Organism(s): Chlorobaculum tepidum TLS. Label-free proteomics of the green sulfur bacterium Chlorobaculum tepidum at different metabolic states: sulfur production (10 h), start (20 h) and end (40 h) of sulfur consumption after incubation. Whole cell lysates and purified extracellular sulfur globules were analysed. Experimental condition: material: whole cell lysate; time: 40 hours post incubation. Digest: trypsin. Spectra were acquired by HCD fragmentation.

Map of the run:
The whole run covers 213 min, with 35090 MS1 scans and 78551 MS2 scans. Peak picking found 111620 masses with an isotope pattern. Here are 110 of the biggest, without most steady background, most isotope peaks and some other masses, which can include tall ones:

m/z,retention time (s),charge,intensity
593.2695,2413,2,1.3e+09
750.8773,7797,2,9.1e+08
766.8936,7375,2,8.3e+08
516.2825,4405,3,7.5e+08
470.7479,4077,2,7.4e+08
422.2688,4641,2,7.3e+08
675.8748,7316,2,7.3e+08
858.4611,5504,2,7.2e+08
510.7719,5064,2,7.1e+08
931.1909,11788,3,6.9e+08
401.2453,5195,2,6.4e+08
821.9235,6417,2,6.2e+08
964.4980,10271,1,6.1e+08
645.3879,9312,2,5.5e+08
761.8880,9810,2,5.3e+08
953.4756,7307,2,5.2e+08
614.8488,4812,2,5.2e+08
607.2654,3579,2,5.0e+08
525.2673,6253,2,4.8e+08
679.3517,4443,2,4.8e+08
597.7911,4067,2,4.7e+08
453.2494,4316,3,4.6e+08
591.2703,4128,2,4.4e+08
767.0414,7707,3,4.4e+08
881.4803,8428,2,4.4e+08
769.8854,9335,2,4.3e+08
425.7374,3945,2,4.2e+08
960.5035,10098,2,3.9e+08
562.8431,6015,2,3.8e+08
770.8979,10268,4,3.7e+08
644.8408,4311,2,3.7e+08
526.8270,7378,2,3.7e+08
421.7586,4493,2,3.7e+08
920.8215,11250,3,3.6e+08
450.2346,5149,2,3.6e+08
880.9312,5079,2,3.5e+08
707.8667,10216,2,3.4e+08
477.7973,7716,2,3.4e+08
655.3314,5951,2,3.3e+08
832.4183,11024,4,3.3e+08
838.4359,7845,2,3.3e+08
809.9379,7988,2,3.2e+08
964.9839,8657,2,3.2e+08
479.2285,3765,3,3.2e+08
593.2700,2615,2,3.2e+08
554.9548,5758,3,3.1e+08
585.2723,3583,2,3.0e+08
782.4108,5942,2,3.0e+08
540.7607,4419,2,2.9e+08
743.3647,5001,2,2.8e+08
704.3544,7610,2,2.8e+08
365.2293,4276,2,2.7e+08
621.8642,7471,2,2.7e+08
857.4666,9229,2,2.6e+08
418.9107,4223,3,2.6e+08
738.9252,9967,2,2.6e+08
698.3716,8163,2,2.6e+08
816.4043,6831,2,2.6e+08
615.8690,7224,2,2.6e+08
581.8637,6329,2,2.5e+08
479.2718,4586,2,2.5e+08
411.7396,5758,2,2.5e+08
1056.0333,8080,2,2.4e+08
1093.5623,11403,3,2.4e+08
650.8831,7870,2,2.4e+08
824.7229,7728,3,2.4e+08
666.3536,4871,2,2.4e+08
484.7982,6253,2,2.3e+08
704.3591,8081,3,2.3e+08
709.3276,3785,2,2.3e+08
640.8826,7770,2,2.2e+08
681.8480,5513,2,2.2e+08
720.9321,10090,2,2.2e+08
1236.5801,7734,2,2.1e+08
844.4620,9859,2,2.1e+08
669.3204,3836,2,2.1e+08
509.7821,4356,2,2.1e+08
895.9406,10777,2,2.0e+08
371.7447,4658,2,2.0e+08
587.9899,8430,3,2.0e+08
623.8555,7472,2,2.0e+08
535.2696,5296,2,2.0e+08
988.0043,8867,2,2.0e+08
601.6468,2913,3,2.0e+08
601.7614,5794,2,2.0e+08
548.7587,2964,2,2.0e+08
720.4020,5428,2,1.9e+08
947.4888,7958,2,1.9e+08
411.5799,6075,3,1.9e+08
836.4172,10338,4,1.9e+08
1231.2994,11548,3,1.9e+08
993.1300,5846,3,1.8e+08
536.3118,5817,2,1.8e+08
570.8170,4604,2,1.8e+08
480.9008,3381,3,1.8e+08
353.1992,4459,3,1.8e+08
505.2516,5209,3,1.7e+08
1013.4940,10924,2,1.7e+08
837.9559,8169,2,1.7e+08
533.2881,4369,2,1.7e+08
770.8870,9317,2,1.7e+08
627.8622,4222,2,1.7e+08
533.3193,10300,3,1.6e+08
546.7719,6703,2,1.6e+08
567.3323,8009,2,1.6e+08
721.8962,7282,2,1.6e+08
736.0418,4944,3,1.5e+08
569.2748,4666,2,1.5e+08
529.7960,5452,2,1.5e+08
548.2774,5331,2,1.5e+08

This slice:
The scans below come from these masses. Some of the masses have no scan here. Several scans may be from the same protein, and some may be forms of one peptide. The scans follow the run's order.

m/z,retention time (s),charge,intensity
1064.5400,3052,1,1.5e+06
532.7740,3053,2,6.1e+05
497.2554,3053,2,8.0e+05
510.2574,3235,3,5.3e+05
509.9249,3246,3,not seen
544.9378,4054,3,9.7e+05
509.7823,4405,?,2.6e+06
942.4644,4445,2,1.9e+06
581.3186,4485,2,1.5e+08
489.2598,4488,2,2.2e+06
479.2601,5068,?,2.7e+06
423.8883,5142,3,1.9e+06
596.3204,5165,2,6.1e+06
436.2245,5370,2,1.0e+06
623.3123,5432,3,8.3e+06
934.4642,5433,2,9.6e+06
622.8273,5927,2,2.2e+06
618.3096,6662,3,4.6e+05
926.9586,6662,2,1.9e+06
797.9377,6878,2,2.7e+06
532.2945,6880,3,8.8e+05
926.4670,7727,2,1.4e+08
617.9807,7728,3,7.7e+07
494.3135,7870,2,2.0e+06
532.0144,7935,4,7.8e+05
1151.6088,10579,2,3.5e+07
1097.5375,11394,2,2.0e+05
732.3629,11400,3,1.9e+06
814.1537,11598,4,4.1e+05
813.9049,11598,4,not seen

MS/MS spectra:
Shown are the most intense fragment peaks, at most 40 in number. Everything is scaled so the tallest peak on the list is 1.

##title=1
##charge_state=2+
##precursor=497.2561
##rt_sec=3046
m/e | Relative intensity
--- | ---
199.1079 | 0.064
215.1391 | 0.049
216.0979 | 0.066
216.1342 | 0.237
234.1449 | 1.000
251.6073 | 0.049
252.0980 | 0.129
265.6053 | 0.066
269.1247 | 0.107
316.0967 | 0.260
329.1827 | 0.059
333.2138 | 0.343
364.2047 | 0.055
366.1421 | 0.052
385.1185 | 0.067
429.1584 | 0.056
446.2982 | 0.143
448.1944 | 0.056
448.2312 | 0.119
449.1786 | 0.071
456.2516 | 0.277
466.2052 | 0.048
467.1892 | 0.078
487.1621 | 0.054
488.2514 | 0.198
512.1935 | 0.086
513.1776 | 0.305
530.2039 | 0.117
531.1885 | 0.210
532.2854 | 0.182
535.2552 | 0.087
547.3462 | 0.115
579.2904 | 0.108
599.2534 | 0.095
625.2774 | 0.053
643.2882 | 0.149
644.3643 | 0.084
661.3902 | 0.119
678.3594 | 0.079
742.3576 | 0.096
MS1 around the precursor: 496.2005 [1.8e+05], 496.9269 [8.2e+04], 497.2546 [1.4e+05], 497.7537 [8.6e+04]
Best match: QGM(ox)NTLVSK - 99%
Protein: Cytochrome c-555 (CT0075, Q8KG93)
Ion assignments: {"y2": 234.1449, "y3": 333.2138, "y4": 446.2982, "y5": 547.3462, "y6": 661.3902, "y2-H2O": 216.1342, "y4-NH3(2+)": 215.1391, "y6-NH3": 644.3643, "b3-CH4SO": 269.1247, "b3-NH3": 316.0967, "b4-H2O": 429.1584, "b5-H2O": 530.2039, "b5-NH3": 531.1885, "b6-H2O": 643.2882, "b7-H2O": 742.3576, "prec-H2O(2+)": 488.2514, "internal NT": 216.0979, "internal NTL": 329.1827}

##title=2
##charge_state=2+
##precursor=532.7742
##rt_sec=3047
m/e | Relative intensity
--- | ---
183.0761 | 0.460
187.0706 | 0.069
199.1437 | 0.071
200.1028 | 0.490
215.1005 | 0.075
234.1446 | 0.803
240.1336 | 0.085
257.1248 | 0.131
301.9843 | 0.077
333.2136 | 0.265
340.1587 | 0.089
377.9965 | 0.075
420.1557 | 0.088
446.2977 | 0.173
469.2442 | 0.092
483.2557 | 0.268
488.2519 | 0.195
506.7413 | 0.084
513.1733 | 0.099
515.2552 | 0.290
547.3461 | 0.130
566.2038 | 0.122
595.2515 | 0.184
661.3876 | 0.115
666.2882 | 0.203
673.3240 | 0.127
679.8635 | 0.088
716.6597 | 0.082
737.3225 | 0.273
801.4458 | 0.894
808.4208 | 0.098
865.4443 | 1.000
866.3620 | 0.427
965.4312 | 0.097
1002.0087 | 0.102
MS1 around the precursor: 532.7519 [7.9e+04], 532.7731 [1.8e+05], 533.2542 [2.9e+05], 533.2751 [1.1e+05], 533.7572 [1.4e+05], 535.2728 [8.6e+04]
Against scan 1, the neutral mass is about 71.04 Da heavier. The two peak together, so the shorter may have broken off the longer in the ion source. The peaks in common include scan 1's y2, y3, y4, y5 and y6.
Best match: AQGM(ox)NTLVSK - 99%
Protein: Cytochrome c-555 (CT0075, Q8KG93)
Ion assignments: {"y2": 234.1446, "y3": 333.2136, "y4": 446.2977, "y5": 547.3461, "y6": 661.3876, "y7": 808.4208, "y8": 865.4443, "b2": 200.1028, "b3": 257.1248, "y8-CH4SO": 801.4458, "y9-H2O(2+)": 488.2519, "b2-NH3": 183.0761, "b4-CH4SO": 340.1587, "internal GM(ox)NT": 420.1557}

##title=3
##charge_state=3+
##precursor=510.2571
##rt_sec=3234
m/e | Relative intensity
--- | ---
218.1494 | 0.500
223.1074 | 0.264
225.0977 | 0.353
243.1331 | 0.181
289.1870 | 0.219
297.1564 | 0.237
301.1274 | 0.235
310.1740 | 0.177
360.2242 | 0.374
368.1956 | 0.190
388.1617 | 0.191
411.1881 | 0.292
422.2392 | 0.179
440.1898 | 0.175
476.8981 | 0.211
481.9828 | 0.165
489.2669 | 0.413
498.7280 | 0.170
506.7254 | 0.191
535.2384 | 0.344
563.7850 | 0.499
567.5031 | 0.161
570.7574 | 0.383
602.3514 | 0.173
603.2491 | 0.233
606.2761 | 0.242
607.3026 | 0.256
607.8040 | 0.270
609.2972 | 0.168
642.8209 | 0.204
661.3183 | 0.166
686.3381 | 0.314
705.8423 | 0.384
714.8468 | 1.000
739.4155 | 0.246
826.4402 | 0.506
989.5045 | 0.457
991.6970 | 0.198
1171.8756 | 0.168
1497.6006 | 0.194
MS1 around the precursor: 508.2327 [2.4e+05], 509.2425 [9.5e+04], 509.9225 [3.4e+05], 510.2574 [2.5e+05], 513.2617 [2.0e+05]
Best match: VGSASHYSHLEAAAK selected as M+1 - 99%
Protein: Cobyrinate a,c-diamide synthase (cbiA-1, Q8KDW5)
Ion assignments: {"y2": 218.1494, "y3": 289.1870, "y4": 360.2242, "y5": 489.2669, "y6": 602.3514, "y7": 739.4155, "y8": 826.4402, "y9": 989.5045, "y10(2+)": 563.7850, "y11(2+)": 607.3026, "y12(2+)": 642.8209, "y13(2+)": 686.3381, "y14(2+)": 714.8468, "y14(3+)": 476.8981, "y14-H2O(2+)": 705.8423, "b4-H2O": 297.1564, "internal SH": 225.0977, "internal LE": 243.1331, "internal HY": 301.1274, "internal SHY": 388.1617, "y11(2+) isotope": 607.8040}

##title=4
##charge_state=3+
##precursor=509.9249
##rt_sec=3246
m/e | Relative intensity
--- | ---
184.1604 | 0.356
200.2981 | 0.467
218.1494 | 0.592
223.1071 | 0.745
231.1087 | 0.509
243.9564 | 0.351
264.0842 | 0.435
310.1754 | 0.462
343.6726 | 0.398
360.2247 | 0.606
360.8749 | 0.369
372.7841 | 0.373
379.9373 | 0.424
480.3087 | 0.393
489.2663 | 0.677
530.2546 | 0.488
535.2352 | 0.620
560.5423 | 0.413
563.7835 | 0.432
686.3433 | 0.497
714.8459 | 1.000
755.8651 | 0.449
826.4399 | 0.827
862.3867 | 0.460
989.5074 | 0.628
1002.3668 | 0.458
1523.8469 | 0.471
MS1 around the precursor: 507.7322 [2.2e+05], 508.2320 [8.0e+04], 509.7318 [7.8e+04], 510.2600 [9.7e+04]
Best match: VGSASHYSHLEAAAK - 99%
Protein: Cobyrinate a,c-diamide synthase (cbiA-1, Q8KDW5)
Ion assignments: {"y2": 218.1494, "y4": 360.2247, "y5": 489.2663, "y8": 826.4399, "y9": 989.5074, "y10(2+)": 563.7835, "y13(2+)": 686.3433, "y14(2+)": 714.8459}

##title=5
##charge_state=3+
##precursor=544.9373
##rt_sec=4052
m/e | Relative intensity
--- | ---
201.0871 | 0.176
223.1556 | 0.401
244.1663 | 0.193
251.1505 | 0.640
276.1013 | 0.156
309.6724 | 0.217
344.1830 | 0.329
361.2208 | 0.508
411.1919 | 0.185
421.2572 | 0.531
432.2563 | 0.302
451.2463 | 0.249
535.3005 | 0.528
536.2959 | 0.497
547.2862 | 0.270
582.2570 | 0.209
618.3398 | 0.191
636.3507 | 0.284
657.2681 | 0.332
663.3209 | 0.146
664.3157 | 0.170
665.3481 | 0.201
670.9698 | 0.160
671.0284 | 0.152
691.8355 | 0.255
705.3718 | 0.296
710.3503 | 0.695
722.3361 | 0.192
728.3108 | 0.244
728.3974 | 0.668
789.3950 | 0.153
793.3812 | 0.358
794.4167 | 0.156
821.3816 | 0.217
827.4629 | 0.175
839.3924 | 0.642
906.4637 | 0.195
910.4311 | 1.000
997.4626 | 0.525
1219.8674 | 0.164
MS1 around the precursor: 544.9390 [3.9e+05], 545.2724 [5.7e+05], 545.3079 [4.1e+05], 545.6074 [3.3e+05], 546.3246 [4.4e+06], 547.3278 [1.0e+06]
Best match: HLGLNTSAEYDREK - 99%
Protein: Cobyrinate a,c-diamide synthase (cbiA-1, Q8KDW5)
Ion assignments: {"y3": 432.2563, "y4": 547.2862, "y5": 710.3503, "y6": 839.3924, "y7": 910.4311, "y8": 997.4626, "y11(2+)": 663.3209, "y12(2+)": 691.8355, "b2": 251.1505, "b4": 421.2572, "b5": 535.3005, "b6": 636.3507, "b8": 794.4167, "y6-H2O": 821.3816, "y6-H2O(2+)": 411.1919, "b6-H2O": 618.3398, "b6-H2O(2+)": 309.6724, "b7-H2O": 705.3718, "a2": 223.1556, "internal AE": 201.0871}

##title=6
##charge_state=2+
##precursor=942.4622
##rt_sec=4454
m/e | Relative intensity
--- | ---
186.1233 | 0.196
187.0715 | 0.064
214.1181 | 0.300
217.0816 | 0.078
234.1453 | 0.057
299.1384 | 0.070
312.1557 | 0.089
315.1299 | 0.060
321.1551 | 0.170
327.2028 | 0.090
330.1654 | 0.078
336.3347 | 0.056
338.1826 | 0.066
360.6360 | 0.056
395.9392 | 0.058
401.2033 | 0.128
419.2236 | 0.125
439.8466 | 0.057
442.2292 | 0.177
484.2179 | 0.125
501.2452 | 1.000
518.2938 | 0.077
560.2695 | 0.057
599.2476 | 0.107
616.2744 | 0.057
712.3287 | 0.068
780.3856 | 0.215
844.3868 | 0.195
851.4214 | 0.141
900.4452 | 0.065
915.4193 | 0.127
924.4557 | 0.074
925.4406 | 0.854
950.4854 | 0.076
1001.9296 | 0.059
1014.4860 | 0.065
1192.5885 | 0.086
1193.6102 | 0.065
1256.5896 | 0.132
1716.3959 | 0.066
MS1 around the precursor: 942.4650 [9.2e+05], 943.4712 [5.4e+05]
Best match: LTDAQVGNAVAYM(diox)VGQSK - 90%
Protein: Cytochrome c-555 (CT0075, Q8KG93)
Ion assignments: {"y2": 234.1453, "y4": 419.2236, "y5": 518.2938, "y7": 844.3868, "y8": 915.4193, "y9": 1014.4860, "y12": 1256.5896, "b3": 330.1654, "b4": 401.2033, "b3-H2O": 312.1557}

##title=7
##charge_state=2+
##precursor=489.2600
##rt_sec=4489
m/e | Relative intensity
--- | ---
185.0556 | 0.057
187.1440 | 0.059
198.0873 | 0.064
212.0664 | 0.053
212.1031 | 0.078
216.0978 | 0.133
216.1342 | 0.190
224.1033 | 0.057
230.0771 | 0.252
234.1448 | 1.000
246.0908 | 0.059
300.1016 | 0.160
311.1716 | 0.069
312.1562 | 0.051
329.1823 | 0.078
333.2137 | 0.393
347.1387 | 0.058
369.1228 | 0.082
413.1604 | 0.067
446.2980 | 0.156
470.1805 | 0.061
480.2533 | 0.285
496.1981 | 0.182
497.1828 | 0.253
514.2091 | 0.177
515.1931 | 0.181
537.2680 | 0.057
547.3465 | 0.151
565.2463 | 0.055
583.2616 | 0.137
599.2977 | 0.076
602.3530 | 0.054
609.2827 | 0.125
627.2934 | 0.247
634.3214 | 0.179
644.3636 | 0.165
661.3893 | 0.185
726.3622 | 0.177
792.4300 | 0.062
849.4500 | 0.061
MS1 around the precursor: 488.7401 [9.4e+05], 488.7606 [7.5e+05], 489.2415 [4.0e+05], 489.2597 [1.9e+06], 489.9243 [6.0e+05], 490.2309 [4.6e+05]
Relative to scan 1, the neutral mass is about 15.99 Da lighter. Recurring here: that scan's y2, y3, y4, y5 and y6.
Best match: QGMNTLVSK - 99%
Protein: Cytochrome c-555 (CT0075, Q8KG93)
Ion assignments: {"y2": 234.1448, "y3": 333.2137, "y4": 446.2980, "y5": 547.3465, "y6": 661.3893, "y7": 792.4300, "y8": 849.4500, "y2-H2O": 216.1342, "y6-NH3": 644.3636, "b3-NH3": 300.1016, "b4-H2O": 413.1604, "b5-H2O": 514.2091, "b5-NH3": 515.1931, "b6-H2O": 627.2934, "b7-H2O": 726.3622, "prec-H2O(2+)": 480.2533, "internal NT-H2O": 198.0873, "internal NT": 216.0978, "internal MN": 246.0908, "internal NTL-H2O": 311.1716, "internal NTL": 329.1823, "internal MNT": 347.1387}

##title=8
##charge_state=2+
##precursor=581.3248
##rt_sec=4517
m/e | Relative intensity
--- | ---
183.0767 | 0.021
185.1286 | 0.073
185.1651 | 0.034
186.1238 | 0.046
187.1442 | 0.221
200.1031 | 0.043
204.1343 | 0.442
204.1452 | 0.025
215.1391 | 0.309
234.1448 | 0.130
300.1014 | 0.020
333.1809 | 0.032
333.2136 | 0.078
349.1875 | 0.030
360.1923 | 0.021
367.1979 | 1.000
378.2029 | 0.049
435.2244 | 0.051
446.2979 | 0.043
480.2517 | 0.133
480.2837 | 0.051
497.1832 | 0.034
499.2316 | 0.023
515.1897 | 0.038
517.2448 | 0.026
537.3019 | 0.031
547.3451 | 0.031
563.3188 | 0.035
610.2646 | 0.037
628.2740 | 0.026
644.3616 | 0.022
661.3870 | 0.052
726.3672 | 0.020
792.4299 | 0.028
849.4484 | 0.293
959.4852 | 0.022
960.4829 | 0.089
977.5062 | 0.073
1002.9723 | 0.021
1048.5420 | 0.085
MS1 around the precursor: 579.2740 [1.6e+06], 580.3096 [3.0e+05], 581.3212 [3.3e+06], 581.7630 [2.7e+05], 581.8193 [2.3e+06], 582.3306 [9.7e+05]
Relative to scan 7, this peptide measures about 184.13 Da heavier. Shared peaks include that scan's y2, y3, y4, y5, y6, y7 and y8.
Best match: IAQGMNTLVSK - 90%
Protein: Cytochrome c-555 (CT0075, Q8KG93)
Ion assignments: {"y2": 234.1448, "y3": 333.2136, "y4": 446.2979, "y5": 547.3451, "y6": 661.3870, "y7": 792.4299, "y8": 849.4484, "y9": 977.5062, "y10": 1048.5420, "b2": 185.1286, "y6-NH3": 644.3616, "y9-NH3": 960.4829, "y9-H2O(2+)": 480.2517}

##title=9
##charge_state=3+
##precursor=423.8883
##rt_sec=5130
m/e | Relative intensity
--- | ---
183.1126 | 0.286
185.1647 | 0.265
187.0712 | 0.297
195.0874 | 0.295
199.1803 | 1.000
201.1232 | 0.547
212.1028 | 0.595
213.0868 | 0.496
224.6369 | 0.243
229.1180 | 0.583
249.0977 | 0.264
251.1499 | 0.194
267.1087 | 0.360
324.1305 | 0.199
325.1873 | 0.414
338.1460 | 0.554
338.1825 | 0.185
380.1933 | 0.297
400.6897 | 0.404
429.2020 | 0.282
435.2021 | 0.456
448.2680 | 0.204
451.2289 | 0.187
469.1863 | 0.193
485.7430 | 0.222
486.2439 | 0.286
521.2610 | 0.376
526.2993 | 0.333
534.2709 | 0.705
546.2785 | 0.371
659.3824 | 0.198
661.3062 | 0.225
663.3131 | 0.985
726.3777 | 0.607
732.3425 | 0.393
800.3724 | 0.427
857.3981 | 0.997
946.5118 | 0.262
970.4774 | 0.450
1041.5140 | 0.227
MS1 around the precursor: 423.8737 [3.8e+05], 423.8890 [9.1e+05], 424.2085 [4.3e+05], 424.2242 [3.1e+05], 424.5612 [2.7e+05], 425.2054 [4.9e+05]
Best match: LIDAMAEHIEK - 60%; else other - 40%
Protein: Cobyrinate a,c-diamide synthase (cbiA-1, Q8KDW5), if the peptide is right
Ion assignments: {"y4": 526.2993, "y6": 726.3777, "a2": 199.1803}

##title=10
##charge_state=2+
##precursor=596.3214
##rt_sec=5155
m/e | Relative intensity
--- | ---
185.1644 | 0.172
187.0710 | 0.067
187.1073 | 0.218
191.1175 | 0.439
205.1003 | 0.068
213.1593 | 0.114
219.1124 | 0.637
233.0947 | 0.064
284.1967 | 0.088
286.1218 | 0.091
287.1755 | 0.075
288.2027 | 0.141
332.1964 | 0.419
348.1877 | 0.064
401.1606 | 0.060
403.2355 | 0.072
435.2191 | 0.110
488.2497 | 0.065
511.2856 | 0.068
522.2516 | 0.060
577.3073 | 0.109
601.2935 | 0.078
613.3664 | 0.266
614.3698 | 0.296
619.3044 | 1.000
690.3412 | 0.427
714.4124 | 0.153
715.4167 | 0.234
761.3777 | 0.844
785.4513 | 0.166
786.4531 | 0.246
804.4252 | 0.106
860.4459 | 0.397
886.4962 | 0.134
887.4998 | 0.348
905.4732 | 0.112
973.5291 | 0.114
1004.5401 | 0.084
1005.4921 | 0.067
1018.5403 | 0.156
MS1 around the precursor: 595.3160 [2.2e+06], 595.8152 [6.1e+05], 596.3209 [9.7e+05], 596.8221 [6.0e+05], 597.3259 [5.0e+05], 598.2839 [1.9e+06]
Best match: AFLVAAPSSGSGK - 99%
Protein: Cobyrinate a,c-diamide synthase (cbiA-1, Q8KDW5)
Ion assignments: {"y4": 348.1877, "y5": 435.2191, "y6": 522.2516, "y7": 619.3044, "y8": 690.3412, "y9": 761.3777, "y10": 860.4459, "y11": 973.5291, "b2": 219.1124, "b3": 332.1964, "y2-NH3": 187.1073, "y7-H2O": 601.2935, "a2": 191.1175, "internal LV-CO": 185.1644, "internal LV": 213.1593, "internal LVA": 284.1967}
Another precursor seems to contribute: ATMTATPVELR, charge 2, m/z 595.32; its peaks: y2 288.2027, y5 613.3664, y6 714.4124, y7 785.4513, y8 886.4962

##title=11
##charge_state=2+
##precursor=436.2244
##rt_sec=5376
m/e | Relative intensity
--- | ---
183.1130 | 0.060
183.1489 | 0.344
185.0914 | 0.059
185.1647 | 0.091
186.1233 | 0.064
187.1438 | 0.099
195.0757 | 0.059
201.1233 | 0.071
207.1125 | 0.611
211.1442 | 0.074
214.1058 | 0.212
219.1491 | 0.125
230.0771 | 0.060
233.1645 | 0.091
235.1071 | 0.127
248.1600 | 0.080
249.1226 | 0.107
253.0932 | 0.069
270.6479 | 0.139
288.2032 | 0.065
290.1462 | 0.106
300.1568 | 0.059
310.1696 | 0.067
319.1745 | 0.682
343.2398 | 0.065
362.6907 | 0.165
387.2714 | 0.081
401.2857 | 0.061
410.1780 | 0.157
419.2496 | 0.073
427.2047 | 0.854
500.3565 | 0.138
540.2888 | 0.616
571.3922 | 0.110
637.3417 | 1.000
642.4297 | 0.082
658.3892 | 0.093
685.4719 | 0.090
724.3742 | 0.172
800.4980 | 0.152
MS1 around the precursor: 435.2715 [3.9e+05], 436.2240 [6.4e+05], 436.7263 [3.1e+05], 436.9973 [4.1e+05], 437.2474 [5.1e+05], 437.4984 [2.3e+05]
Best match: FSPLHDR - 99%
Protein: Cobyrinate a,c-diamide synthase (cbiA-1, Q8KDW5)
Ion assignments: {"y2": 290.1462, "y3": 427.2047, "y4": 540.2888, "y4(2+)": 270.6479, "y5": 637.3417, "y5(2+)": 319.1745, "y6": 724.3742, "y6(2+)": 362.6907, "b2": 235.1071, "y3-NH3": 410.1780, "y5-H2O(2+)": 310.1696, "a2": 207.1125, "internal PL-CO": 183.1489, "internal SP": 185.0914, "internal PL": 211.1442, "internal HD": 253.0932}

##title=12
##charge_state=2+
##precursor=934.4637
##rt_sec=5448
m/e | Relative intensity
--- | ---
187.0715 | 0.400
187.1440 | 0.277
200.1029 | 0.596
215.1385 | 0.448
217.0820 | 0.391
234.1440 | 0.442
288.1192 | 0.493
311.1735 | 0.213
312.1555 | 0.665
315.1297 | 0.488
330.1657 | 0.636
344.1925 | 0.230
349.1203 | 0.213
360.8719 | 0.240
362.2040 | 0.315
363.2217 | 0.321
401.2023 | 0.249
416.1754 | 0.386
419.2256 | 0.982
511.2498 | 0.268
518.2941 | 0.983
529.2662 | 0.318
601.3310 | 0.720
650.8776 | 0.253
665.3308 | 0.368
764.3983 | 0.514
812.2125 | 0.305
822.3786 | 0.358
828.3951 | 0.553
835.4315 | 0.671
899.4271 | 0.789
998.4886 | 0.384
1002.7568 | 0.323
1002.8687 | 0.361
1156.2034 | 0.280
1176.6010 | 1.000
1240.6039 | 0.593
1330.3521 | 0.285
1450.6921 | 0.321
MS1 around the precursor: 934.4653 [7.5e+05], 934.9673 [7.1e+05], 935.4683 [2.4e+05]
Relative to scan 6, this peptide measures about 16.00 Da lighter. Recurring here: scan 6's b3, b4, y2, y4 and y5. Moved by the same mass: scan 6's y7 to 828.3951, y8 to 899.4271, y9 to 998.4886, y12 to 1240.6039.
Best match: LTDAQVGNAVAYM(ox)VGQSK - 99%
Protein: Cytochrome c-555 (CT0075, Q8KG93)
Ion assignments: {"y2": 234.1440, "y3": 362.2040, "y4": 419.2256, "y5": 518.2941, "y6": 665.3308, "y7": 828.3951, "y8": 899.4271, "y9": 998.4886, "y12": 1240.6039, "b2": 215.1385, "b3": 330.1657, "b4": 401.2023, "b5": 529.2662, "y3-H2O": 344.1925, "y6-CH4SO": 601.3310, "y7-CH4SO": 764.3983, "y8-CH4SO": 835.4315, "y12-CH4SO": 1176.6010, "y14-NH3": 1450.6921, "b3-H2O": 312.1555, "b5-H2O": 511.2498, "a2": 187.1440, "internal DA": 187.0715, "internal AQ": 200.1029, "internal TD": 217.0820, "internal TDA": 288.1192, "internal DAQ": 315.1297, "internal TDAQ": 416.1754}

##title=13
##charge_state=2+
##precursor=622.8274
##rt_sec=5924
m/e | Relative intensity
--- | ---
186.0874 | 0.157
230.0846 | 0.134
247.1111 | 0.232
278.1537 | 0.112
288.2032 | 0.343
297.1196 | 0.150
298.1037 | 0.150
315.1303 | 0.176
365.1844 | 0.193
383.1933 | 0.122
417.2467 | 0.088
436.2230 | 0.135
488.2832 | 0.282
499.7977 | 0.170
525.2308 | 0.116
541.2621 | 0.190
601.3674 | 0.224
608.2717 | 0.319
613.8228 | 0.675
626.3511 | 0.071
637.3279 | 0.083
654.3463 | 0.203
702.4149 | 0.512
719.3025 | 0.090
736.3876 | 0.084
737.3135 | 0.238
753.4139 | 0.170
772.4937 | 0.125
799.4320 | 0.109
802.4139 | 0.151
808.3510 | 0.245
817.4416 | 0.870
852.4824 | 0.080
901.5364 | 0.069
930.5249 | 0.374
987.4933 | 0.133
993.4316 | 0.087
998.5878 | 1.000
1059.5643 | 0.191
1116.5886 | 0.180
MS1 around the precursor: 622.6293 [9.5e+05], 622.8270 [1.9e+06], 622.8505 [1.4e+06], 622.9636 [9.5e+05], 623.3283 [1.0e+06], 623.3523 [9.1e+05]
Best match: QGEIDTIAEIR - 99%
Protein: Cobyrinate a,c-diamide synthase (cbiA-1, Q8KDW5)
Ion assignments: {"y2": 288.2032, "y3": 417.2467, "y4": 488.2832, "y5": 601.3674, "y6": 702.4149, "y7": 817.4416, "y8": 930.5249, "y9": 1059.5643, "y10": 1116.5886, "b2": 186.0874, "b3": 315.1303, "y7-H2O": 799.4320, "b3-H2O": 297.1196, "b3-NH3": 298.1037, "b5-H2O": 525.2308, "prec-H2O(2+)": 613.8228}

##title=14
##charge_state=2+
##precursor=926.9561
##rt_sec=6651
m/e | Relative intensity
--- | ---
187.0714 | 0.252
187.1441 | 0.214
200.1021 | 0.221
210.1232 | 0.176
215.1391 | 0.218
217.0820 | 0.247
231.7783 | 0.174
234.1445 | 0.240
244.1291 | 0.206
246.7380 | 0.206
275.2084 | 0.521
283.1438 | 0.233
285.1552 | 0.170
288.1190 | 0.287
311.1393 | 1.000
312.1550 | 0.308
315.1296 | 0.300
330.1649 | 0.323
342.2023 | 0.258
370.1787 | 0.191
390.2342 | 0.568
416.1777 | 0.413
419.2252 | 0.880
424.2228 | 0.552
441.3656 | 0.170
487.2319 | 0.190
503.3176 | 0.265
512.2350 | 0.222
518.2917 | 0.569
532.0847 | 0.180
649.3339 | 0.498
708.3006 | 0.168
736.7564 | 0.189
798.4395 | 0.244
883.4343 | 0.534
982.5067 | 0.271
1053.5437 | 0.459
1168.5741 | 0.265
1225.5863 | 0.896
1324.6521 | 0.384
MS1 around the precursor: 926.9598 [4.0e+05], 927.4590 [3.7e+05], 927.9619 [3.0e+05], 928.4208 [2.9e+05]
Compared with scan 12, this peptide measures about 15.02 Da lighter. Shared peaks include that scan's b2, b3, y2, y4 and y5. Shifted by that mass: that scan's y12 to 1225.5863.
Best match: LTDAQVGN(deam)AVAYMVGQSK - 99%
Protein: Cytochrome c-555 (CT0075, Q8KG93)
Ion assignments: {"y2": 234.1445, "y4": 419.2252, "y5": 518.2917, "y6": 649.3339, "y8": 883.4343, "y9": 982.5067, "y10": 1053.5437, "y11": 1168.5741, "y12": 1225.5863, "y13": 1324.6521, "b2": 215.1391, "b3": 330.1649, "b3-H2O": 312.1550, "b5-NH3": 512.2350, "a2": 187.1441, "internal DA": 187.0714, "internal AQ": 200.1021, "internal TD": 217.0820, "internal QVG": 285.1552, "internal TDA": 288.1190, "internal DAQ": 315.1296, "internal TDAQ": 416.1777}

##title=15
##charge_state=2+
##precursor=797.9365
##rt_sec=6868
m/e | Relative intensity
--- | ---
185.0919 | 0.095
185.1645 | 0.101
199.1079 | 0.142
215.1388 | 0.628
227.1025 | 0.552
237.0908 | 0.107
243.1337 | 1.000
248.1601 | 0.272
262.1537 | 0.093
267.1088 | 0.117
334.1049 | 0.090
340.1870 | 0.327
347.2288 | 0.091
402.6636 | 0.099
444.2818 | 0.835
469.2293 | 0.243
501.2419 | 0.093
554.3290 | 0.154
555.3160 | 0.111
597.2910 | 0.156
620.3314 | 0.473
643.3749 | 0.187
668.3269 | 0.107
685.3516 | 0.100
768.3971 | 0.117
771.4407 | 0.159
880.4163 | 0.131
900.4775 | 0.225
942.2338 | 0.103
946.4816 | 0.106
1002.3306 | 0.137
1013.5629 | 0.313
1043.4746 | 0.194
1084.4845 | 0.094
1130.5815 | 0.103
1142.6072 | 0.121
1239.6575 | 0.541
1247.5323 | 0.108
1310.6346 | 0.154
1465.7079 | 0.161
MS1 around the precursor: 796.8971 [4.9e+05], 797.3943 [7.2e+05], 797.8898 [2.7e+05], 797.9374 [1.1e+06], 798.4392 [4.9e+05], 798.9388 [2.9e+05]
Best match: IELPEIEQAQPVTK - 99%
Protein: Cobyrinate a,c-diamide synthase (cbiA-1, Q8KDW5)
Ion assignments: {"y2": 248.1601, "y3": 347.2288, "y4": 444.2818, "y6": 643.3749, "y7": 771.4407, "y8": 900.4775, "y9": 1013.5629, "y10": 1142.6072, "y11": 1239.6575, "y11(2+)": 620.3314, "b2": 243.1337, "y5-H2O": 554.3290, "y5-NH3": 555.3160, "a2": 215.1388, "internal PE-CO": 199.1079, "internal PE": 227.1025, "internal ELP": 340.1870, "internal ELPE": 469.2293, "internal PEIEQ": 597.2910, "internal PEIEQA": 668.3269}

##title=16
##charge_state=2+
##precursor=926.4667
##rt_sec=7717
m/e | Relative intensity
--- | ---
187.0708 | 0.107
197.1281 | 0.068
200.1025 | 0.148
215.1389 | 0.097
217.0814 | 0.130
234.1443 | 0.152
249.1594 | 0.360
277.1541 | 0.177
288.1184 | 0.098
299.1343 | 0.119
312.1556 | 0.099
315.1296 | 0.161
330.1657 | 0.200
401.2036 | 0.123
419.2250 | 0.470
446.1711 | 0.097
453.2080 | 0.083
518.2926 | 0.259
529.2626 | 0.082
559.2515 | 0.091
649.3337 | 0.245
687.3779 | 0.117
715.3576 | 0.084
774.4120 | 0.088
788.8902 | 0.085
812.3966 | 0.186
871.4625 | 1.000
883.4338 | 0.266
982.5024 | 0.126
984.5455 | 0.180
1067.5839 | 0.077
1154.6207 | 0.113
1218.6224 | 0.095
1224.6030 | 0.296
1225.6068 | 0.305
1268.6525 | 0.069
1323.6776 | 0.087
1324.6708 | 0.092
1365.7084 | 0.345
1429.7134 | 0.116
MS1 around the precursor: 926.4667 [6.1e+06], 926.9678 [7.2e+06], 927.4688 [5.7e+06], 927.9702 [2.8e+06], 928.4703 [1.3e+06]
Relative to scan 14, the neutral mass is about 0.98 Da lighter. The peaks in common include that scan's b2, b3, y2, y4, y5, y6, y8 and y9. Shifted by that mass: scan 14's y12 to 1224.6030, y13 to 1323.6776.
Best match: LTDAQVGNAVAYMVGQSK - 99%
Protein: Cytochrome c-555 (CT0075, Q8KG93)
Ion assignments: {"y2": 234.1443, "y4": 419.2250, "y5": 518.2926, "y6": 649.3337, "y7": 812.3966, "y8": 883.4338, "y9": 982.5024, "y12": 1224.6030, "y13": 1323.6776, "b2": 215.1389, "b3": 330.1657, "b4": 401.2036, "b5": 529.2626, "b2-H2O": 197.1281, "b3-H2O": 312.1556, "internal TDA": 288.1184, "internal DAQ": 315.1296, "y12 isotope": 1225.6068, "y13 isotope": 1324.6708}
Another precursor seems to contribute: YIFPNSM(ox)LPSPSQISR, charge 2, m/z 926.97; its peaks: b2 277.1541, y6 687.3779, y7 774.4120, y8 871.4625, y9 984.5455, y11 1218.6224, y13 1429.7134

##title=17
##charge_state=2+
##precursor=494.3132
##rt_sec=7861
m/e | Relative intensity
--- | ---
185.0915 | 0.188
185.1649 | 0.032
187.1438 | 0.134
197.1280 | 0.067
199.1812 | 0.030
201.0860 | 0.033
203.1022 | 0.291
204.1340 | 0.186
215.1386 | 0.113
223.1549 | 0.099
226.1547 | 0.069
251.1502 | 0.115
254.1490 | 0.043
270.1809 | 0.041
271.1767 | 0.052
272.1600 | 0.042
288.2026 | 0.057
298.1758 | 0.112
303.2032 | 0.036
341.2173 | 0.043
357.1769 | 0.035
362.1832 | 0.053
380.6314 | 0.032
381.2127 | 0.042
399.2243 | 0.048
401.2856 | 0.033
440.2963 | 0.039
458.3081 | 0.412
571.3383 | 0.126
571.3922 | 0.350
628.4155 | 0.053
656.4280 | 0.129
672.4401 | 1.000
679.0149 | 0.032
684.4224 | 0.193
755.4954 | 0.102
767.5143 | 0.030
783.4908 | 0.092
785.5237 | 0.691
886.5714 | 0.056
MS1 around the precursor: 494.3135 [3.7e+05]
Best match: TTITLGLLR - 99%
Protein: Cobyrinate a,c-diamide synthase (cbiA-1, Q8KDW5)
Ion assignments: {"y2": 288.2026, "y3": 401.2856, "y4": 458.3081, "y5": 571.3922, "y6": 672.4401, "y7": 785.5237, "y8": 886.5714, "b2": 203.1022, "y2-NH3": 271.1767, "y4-H2O": 440.2963, "y7-H2O": 767.5143, "b2-H2O": 185.0915, "b3-H2O": 298.1758, "b4-H2O": 399.2243, "internal TI-CO": 187.1438, "internal TI-H2O": 197.1280, "internal TI": 215.1386, "internal TLG-H2O": 254.1490, "internal TLG": 272.1600}

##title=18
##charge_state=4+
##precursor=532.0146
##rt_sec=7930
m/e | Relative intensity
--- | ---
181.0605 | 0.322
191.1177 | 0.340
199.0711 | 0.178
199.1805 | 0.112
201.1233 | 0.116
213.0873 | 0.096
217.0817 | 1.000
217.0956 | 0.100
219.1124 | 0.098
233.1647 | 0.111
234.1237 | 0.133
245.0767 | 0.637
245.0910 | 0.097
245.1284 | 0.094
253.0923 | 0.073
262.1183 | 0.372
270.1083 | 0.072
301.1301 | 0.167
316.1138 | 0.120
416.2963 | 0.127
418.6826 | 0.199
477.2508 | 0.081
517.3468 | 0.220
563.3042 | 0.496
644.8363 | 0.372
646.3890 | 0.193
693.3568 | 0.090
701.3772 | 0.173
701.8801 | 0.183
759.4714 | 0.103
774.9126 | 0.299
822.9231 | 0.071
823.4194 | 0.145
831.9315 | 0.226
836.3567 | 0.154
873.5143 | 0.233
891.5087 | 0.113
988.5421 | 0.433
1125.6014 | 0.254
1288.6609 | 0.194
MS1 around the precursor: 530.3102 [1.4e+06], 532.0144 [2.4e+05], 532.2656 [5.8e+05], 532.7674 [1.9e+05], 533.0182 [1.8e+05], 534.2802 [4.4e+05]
Best match: DEAFNFIYHDNLETLKR - 99%
Protein: Cobyrinate a,c-diamide synthase (cbiA-1, Q8KDW5)
Ion assignments: {"y3": 416.2963, "y4": 517.3468, "y5": 646.3890, "y6": 759.4714, "y7": 873.5143, "y8": 988.5421, "y9": 1125.6014, "y9(2+)": 563.3042, "y10": 1288.6609, "y10(2+)": 644.8363, "y11(2+)": 701.3772, "y12(2+)": 774.9126, "y13(2+)": 831.9315, "b2": 245.0767, "b3": 316.1138, "y13-H2O(2+)": 822.9231, "y13-NH3(2+)": 823.4194, "a2": 217.0817, "internal AF-CO": 191.1177, "internal AF": 219.1124, "internal FN-CO": 234.1237, "internal HD": 253.0923, "internal FN": 262.1183, "internal YH": 301.1301, "y11(2+) isotope": 701.8801}

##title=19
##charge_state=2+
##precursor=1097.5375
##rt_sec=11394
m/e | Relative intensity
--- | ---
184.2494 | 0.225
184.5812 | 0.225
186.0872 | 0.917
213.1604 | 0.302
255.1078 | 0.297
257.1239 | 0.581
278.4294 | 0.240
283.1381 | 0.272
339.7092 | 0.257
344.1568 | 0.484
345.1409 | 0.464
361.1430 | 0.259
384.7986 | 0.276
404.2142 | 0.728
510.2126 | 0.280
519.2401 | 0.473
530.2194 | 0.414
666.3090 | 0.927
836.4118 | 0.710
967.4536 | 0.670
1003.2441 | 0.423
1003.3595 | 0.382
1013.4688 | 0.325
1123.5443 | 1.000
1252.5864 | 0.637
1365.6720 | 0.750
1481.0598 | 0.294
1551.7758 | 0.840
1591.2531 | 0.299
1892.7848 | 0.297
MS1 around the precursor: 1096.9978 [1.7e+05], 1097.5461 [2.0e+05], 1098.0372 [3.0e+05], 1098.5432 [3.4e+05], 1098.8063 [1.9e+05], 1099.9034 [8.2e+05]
Best match: NAASADISVIEGVMGLFDGAEK - 99%
Protein: Cobyrinate a,c-diamide synthase (cbiA-1, Q8KDW5)
Ion assignments: {"y4": 404.2142, "y5": 519.2401, "y6": 666.3090, "y8": 836.4118, "y9": 967.4536, "y11": 1123.5443, "y12": 1252.5864, "y13": 1365.6720, "y15": 1551.7758, "b2": 186.0872, "b3": 257.1239, "b4": 344.1568, "b6": 530.2194, "internal VI": 213.1604, "internal ASAD": 345.1409}

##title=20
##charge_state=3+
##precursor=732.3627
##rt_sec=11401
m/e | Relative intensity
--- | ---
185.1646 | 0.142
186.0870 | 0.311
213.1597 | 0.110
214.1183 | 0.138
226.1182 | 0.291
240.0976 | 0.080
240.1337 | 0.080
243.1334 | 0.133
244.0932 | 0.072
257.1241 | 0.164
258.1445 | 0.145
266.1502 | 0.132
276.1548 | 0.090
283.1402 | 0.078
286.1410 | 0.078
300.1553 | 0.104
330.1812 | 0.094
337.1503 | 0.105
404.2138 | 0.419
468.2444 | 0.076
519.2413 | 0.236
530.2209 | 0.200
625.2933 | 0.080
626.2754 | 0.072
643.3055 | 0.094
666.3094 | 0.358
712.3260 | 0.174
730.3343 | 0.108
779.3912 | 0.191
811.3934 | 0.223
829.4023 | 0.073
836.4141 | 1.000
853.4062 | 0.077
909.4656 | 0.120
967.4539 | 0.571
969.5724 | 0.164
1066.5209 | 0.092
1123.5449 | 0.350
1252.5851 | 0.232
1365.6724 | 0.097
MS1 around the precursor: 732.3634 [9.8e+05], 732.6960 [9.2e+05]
Best match: NAASADISVIEGVMGLFDGAEK selected as M+1 - 99%
Protein: Cobyrinate a,c-diamide synthase (cbiA-1, Q8KDW5)
Ion assignments: {"y2": 276.1548, "y4": 404.2138, "y5": 519.2413, "y6": 666.3094, "y7": 779.3912, "y8": 836.4141, "y9": 967.4539, "y10": 1066.5209, "y11": 1123.5449, "y12": 1252.5851, "y13": 1365.6724, "b2": 186.0870, "b3": 257.1241, "b6": 530.2209, "b7": 643.3055, "b8": 730.3343, "b9": 829.4023, "y2-H2O": 258.1445, "b3-NH3": 240.0976, "b7-H2O": 625.2933, "b7-NH3": 626.2754, "b8-H2O": 712.3260, "b9-H2O": 811.3934, "internal VI-CO": 185.1646, "internal VI": 213.1597, "internal IE": 243.1334, "internal DGA": 244.0932, "internal EGV": 286.1410, "internal ADI": 300.1553}

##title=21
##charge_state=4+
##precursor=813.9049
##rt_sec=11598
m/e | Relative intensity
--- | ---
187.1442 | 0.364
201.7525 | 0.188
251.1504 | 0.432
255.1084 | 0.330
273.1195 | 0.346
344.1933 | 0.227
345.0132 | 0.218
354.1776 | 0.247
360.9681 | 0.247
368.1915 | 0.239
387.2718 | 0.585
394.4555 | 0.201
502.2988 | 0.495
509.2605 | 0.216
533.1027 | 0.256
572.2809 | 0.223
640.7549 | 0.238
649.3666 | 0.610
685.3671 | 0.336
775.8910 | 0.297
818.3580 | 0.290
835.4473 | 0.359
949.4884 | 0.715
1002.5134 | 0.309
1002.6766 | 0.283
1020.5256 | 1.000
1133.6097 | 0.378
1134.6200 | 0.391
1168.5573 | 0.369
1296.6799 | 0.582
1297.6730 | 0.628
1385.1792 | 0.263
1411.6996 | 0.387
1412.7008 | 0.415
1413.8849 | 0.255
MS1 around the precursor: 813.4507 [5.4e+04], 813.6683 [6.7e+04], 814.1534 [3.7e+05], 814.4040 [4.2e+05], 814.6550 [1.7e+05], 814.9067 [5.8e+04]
Best match: VGNTIASYLHLYWGEHDYLANWFDVLR - 90%
Protein: Cobyrinate a,c-diamide synthase (cbiA-1, Q8KDW5)
Ion assignments: {"y3": 387.2718, "y4": 502.2988, "y5": 649.3666, "y6": 835.4473, "y7": 949.4884, "y8": 1020.5256, "y9": 1133.6097, "y10": 1296.6799, "y11": 1411.6996, "y8-H2O": 1002.5134, "b4-H2O": 354.1776, "internal LH": 251.1504, "internal GNT-H2O": 255.1084, "internal GNT": 273.1195, "y9 isotope": 1134.6200, "y10 isotope": 1297.6730, "y11 isotope": 1412.7008}

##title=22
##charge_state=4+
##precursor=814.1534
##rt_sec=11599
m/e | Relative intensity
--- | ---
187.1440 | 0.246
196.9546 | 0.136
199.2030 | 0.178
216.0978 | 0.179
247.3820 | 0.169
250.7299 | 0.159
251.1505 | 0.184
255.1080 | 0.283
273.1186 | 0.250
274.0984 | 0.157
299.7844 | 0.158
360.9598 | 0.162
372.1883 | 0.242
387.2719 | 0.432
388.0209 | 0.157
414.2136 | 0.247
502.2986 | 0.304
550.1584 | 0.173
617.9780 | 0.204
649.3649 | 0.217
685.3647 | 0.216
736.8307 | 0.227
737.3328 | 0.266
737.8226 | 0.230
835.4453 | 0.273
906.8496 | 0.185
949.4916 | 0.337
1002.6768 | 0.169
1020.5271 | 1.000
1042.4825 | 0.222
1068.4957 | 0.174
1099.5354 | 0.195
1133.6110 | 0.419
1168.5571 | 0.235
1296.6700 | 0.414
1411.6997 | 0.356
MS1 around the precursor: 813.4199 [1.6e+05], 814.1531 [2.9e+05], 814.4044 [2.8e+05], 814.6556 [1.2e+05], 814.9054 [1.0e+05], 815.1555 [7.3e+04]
Best match: VGNTIASYLHLYWGEHDYLANWFDVLR selected as M+1 - 90%
Protein: Cobyrinate a,c-diamide synthase (cbiA-1, Q8KDW5)
Ion assignments: {"y3": 387.2719, "y4": 502.2986, "y5": 649.3649, "y6": 835.4453, "y7": 949.4916, "y8": 1020.5271, "y9": 1133.6110, "y10": 1296.6700, "y11": 1411.6997, "y16(2+)": 1042.4825, "b4": 372.1883, "internal NT": 216.0978, "internal LH": 251.1505, "internal GNT-H2O": 255.1080, "internal GNT": 273.1186, "internal YLH": 414.2136}

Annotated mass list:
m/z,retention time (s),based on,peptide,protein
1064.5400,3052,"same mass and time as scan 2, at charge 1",AQGM(ox)NTLVSK,CT0075
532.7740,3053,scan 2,AQGM(ox)NTLVSK,CT0075
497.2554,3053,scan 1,QGM(ox)NTLVSK,CT0075
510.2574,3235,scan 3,VGSASHYSHLEAAAK selected as M+1,cbiA-1
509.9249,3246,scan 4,VGSASHYSHLEAAAK,cbiA-1
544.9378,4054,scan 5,HLGLNTSAEYDREK,cbiA-1
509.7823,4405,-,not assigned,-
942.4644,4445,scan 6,LTDAQVGNAVAYM(diox)VGQSK,CT0075
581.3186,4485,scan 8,IAQGMNTLVSK,CT0075
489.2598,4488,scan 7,QGMNTLVSK,CT0075
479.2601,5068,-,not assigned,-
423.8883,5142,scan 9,LIDAMAEHIEK (uncertain),"cbiA-1, if the peptide is right"
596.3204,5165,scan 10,AFLVAAPSSGSGK,cbiA-1
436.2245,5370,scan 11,FSPLHDR,cbiA-1
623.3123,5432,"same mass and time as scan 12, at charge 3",LTDAQVGNAVAYM(ox)VGQSK,CT0075
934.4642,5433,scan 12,LTDAQVGNAVAYM(ox)VGQSK,CT0075
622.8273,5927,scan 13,QGEIDTIAEIR,cbiA-1
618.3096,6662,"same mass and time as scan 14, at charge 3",LTDAQVGN(deam)AVAYMVGQSK,CT0075
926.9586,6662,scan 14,LTDAQVGN(deam)AVAYMVGQSK,CT0075
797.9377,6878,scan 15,IELPEIEQAQPVTK,cbiA-1
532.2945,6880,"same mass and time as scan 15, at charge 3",IELPEIEQAQPVTK,cbiA-1
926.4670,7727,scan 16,LTDAQVGNAVAYMVGQSK,CT0075
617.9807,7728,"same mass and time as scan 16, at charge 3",LTDAQVGNAVAYMVGQSK,CT0075
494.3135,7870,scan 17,TTITLGLLR,cbiA-1
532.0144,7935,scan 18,DEAFNFIYHDNLETLKR,cbiA-1
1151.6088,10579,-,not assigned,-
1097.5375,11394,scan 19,NAASADISVIEGVMGLFDGAEK,cbiA-1
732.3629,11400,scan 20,NAASADISVIEGVMGLFDGAEK selected as M+1,cbiA-1
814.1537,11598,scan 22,VGNTIASYLHLYWGEHDYLANWFDVLR selected as M+1,cbiA-1
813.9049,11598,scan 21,VGNTIASYLHLYWGEHDYLANWFDVLR,cbiA-1

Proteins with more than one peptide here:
- Scans 1, 2, 6, 7, 8, 12, 14 and 16: 4 peptides of Cytochrome c-555 (CT0075, Q8KG93). These scans cover residues 60-70 and 91-108 of its 108 residues.
- Scans 3, 4, 5, 10, 11, 13, 15, 17, 18, 19, 20, 21 and 22: 10 peptides of Cobyrinate a,c-diamide synthase (cbiA-1, Q8KDW5). These scans cover residues 20-41, 98-119, 172-186, 208-221, 245-258, 269-285, 292-298, 409-419 and 433-459 of its 459 residues. Scan 9 may belong here too.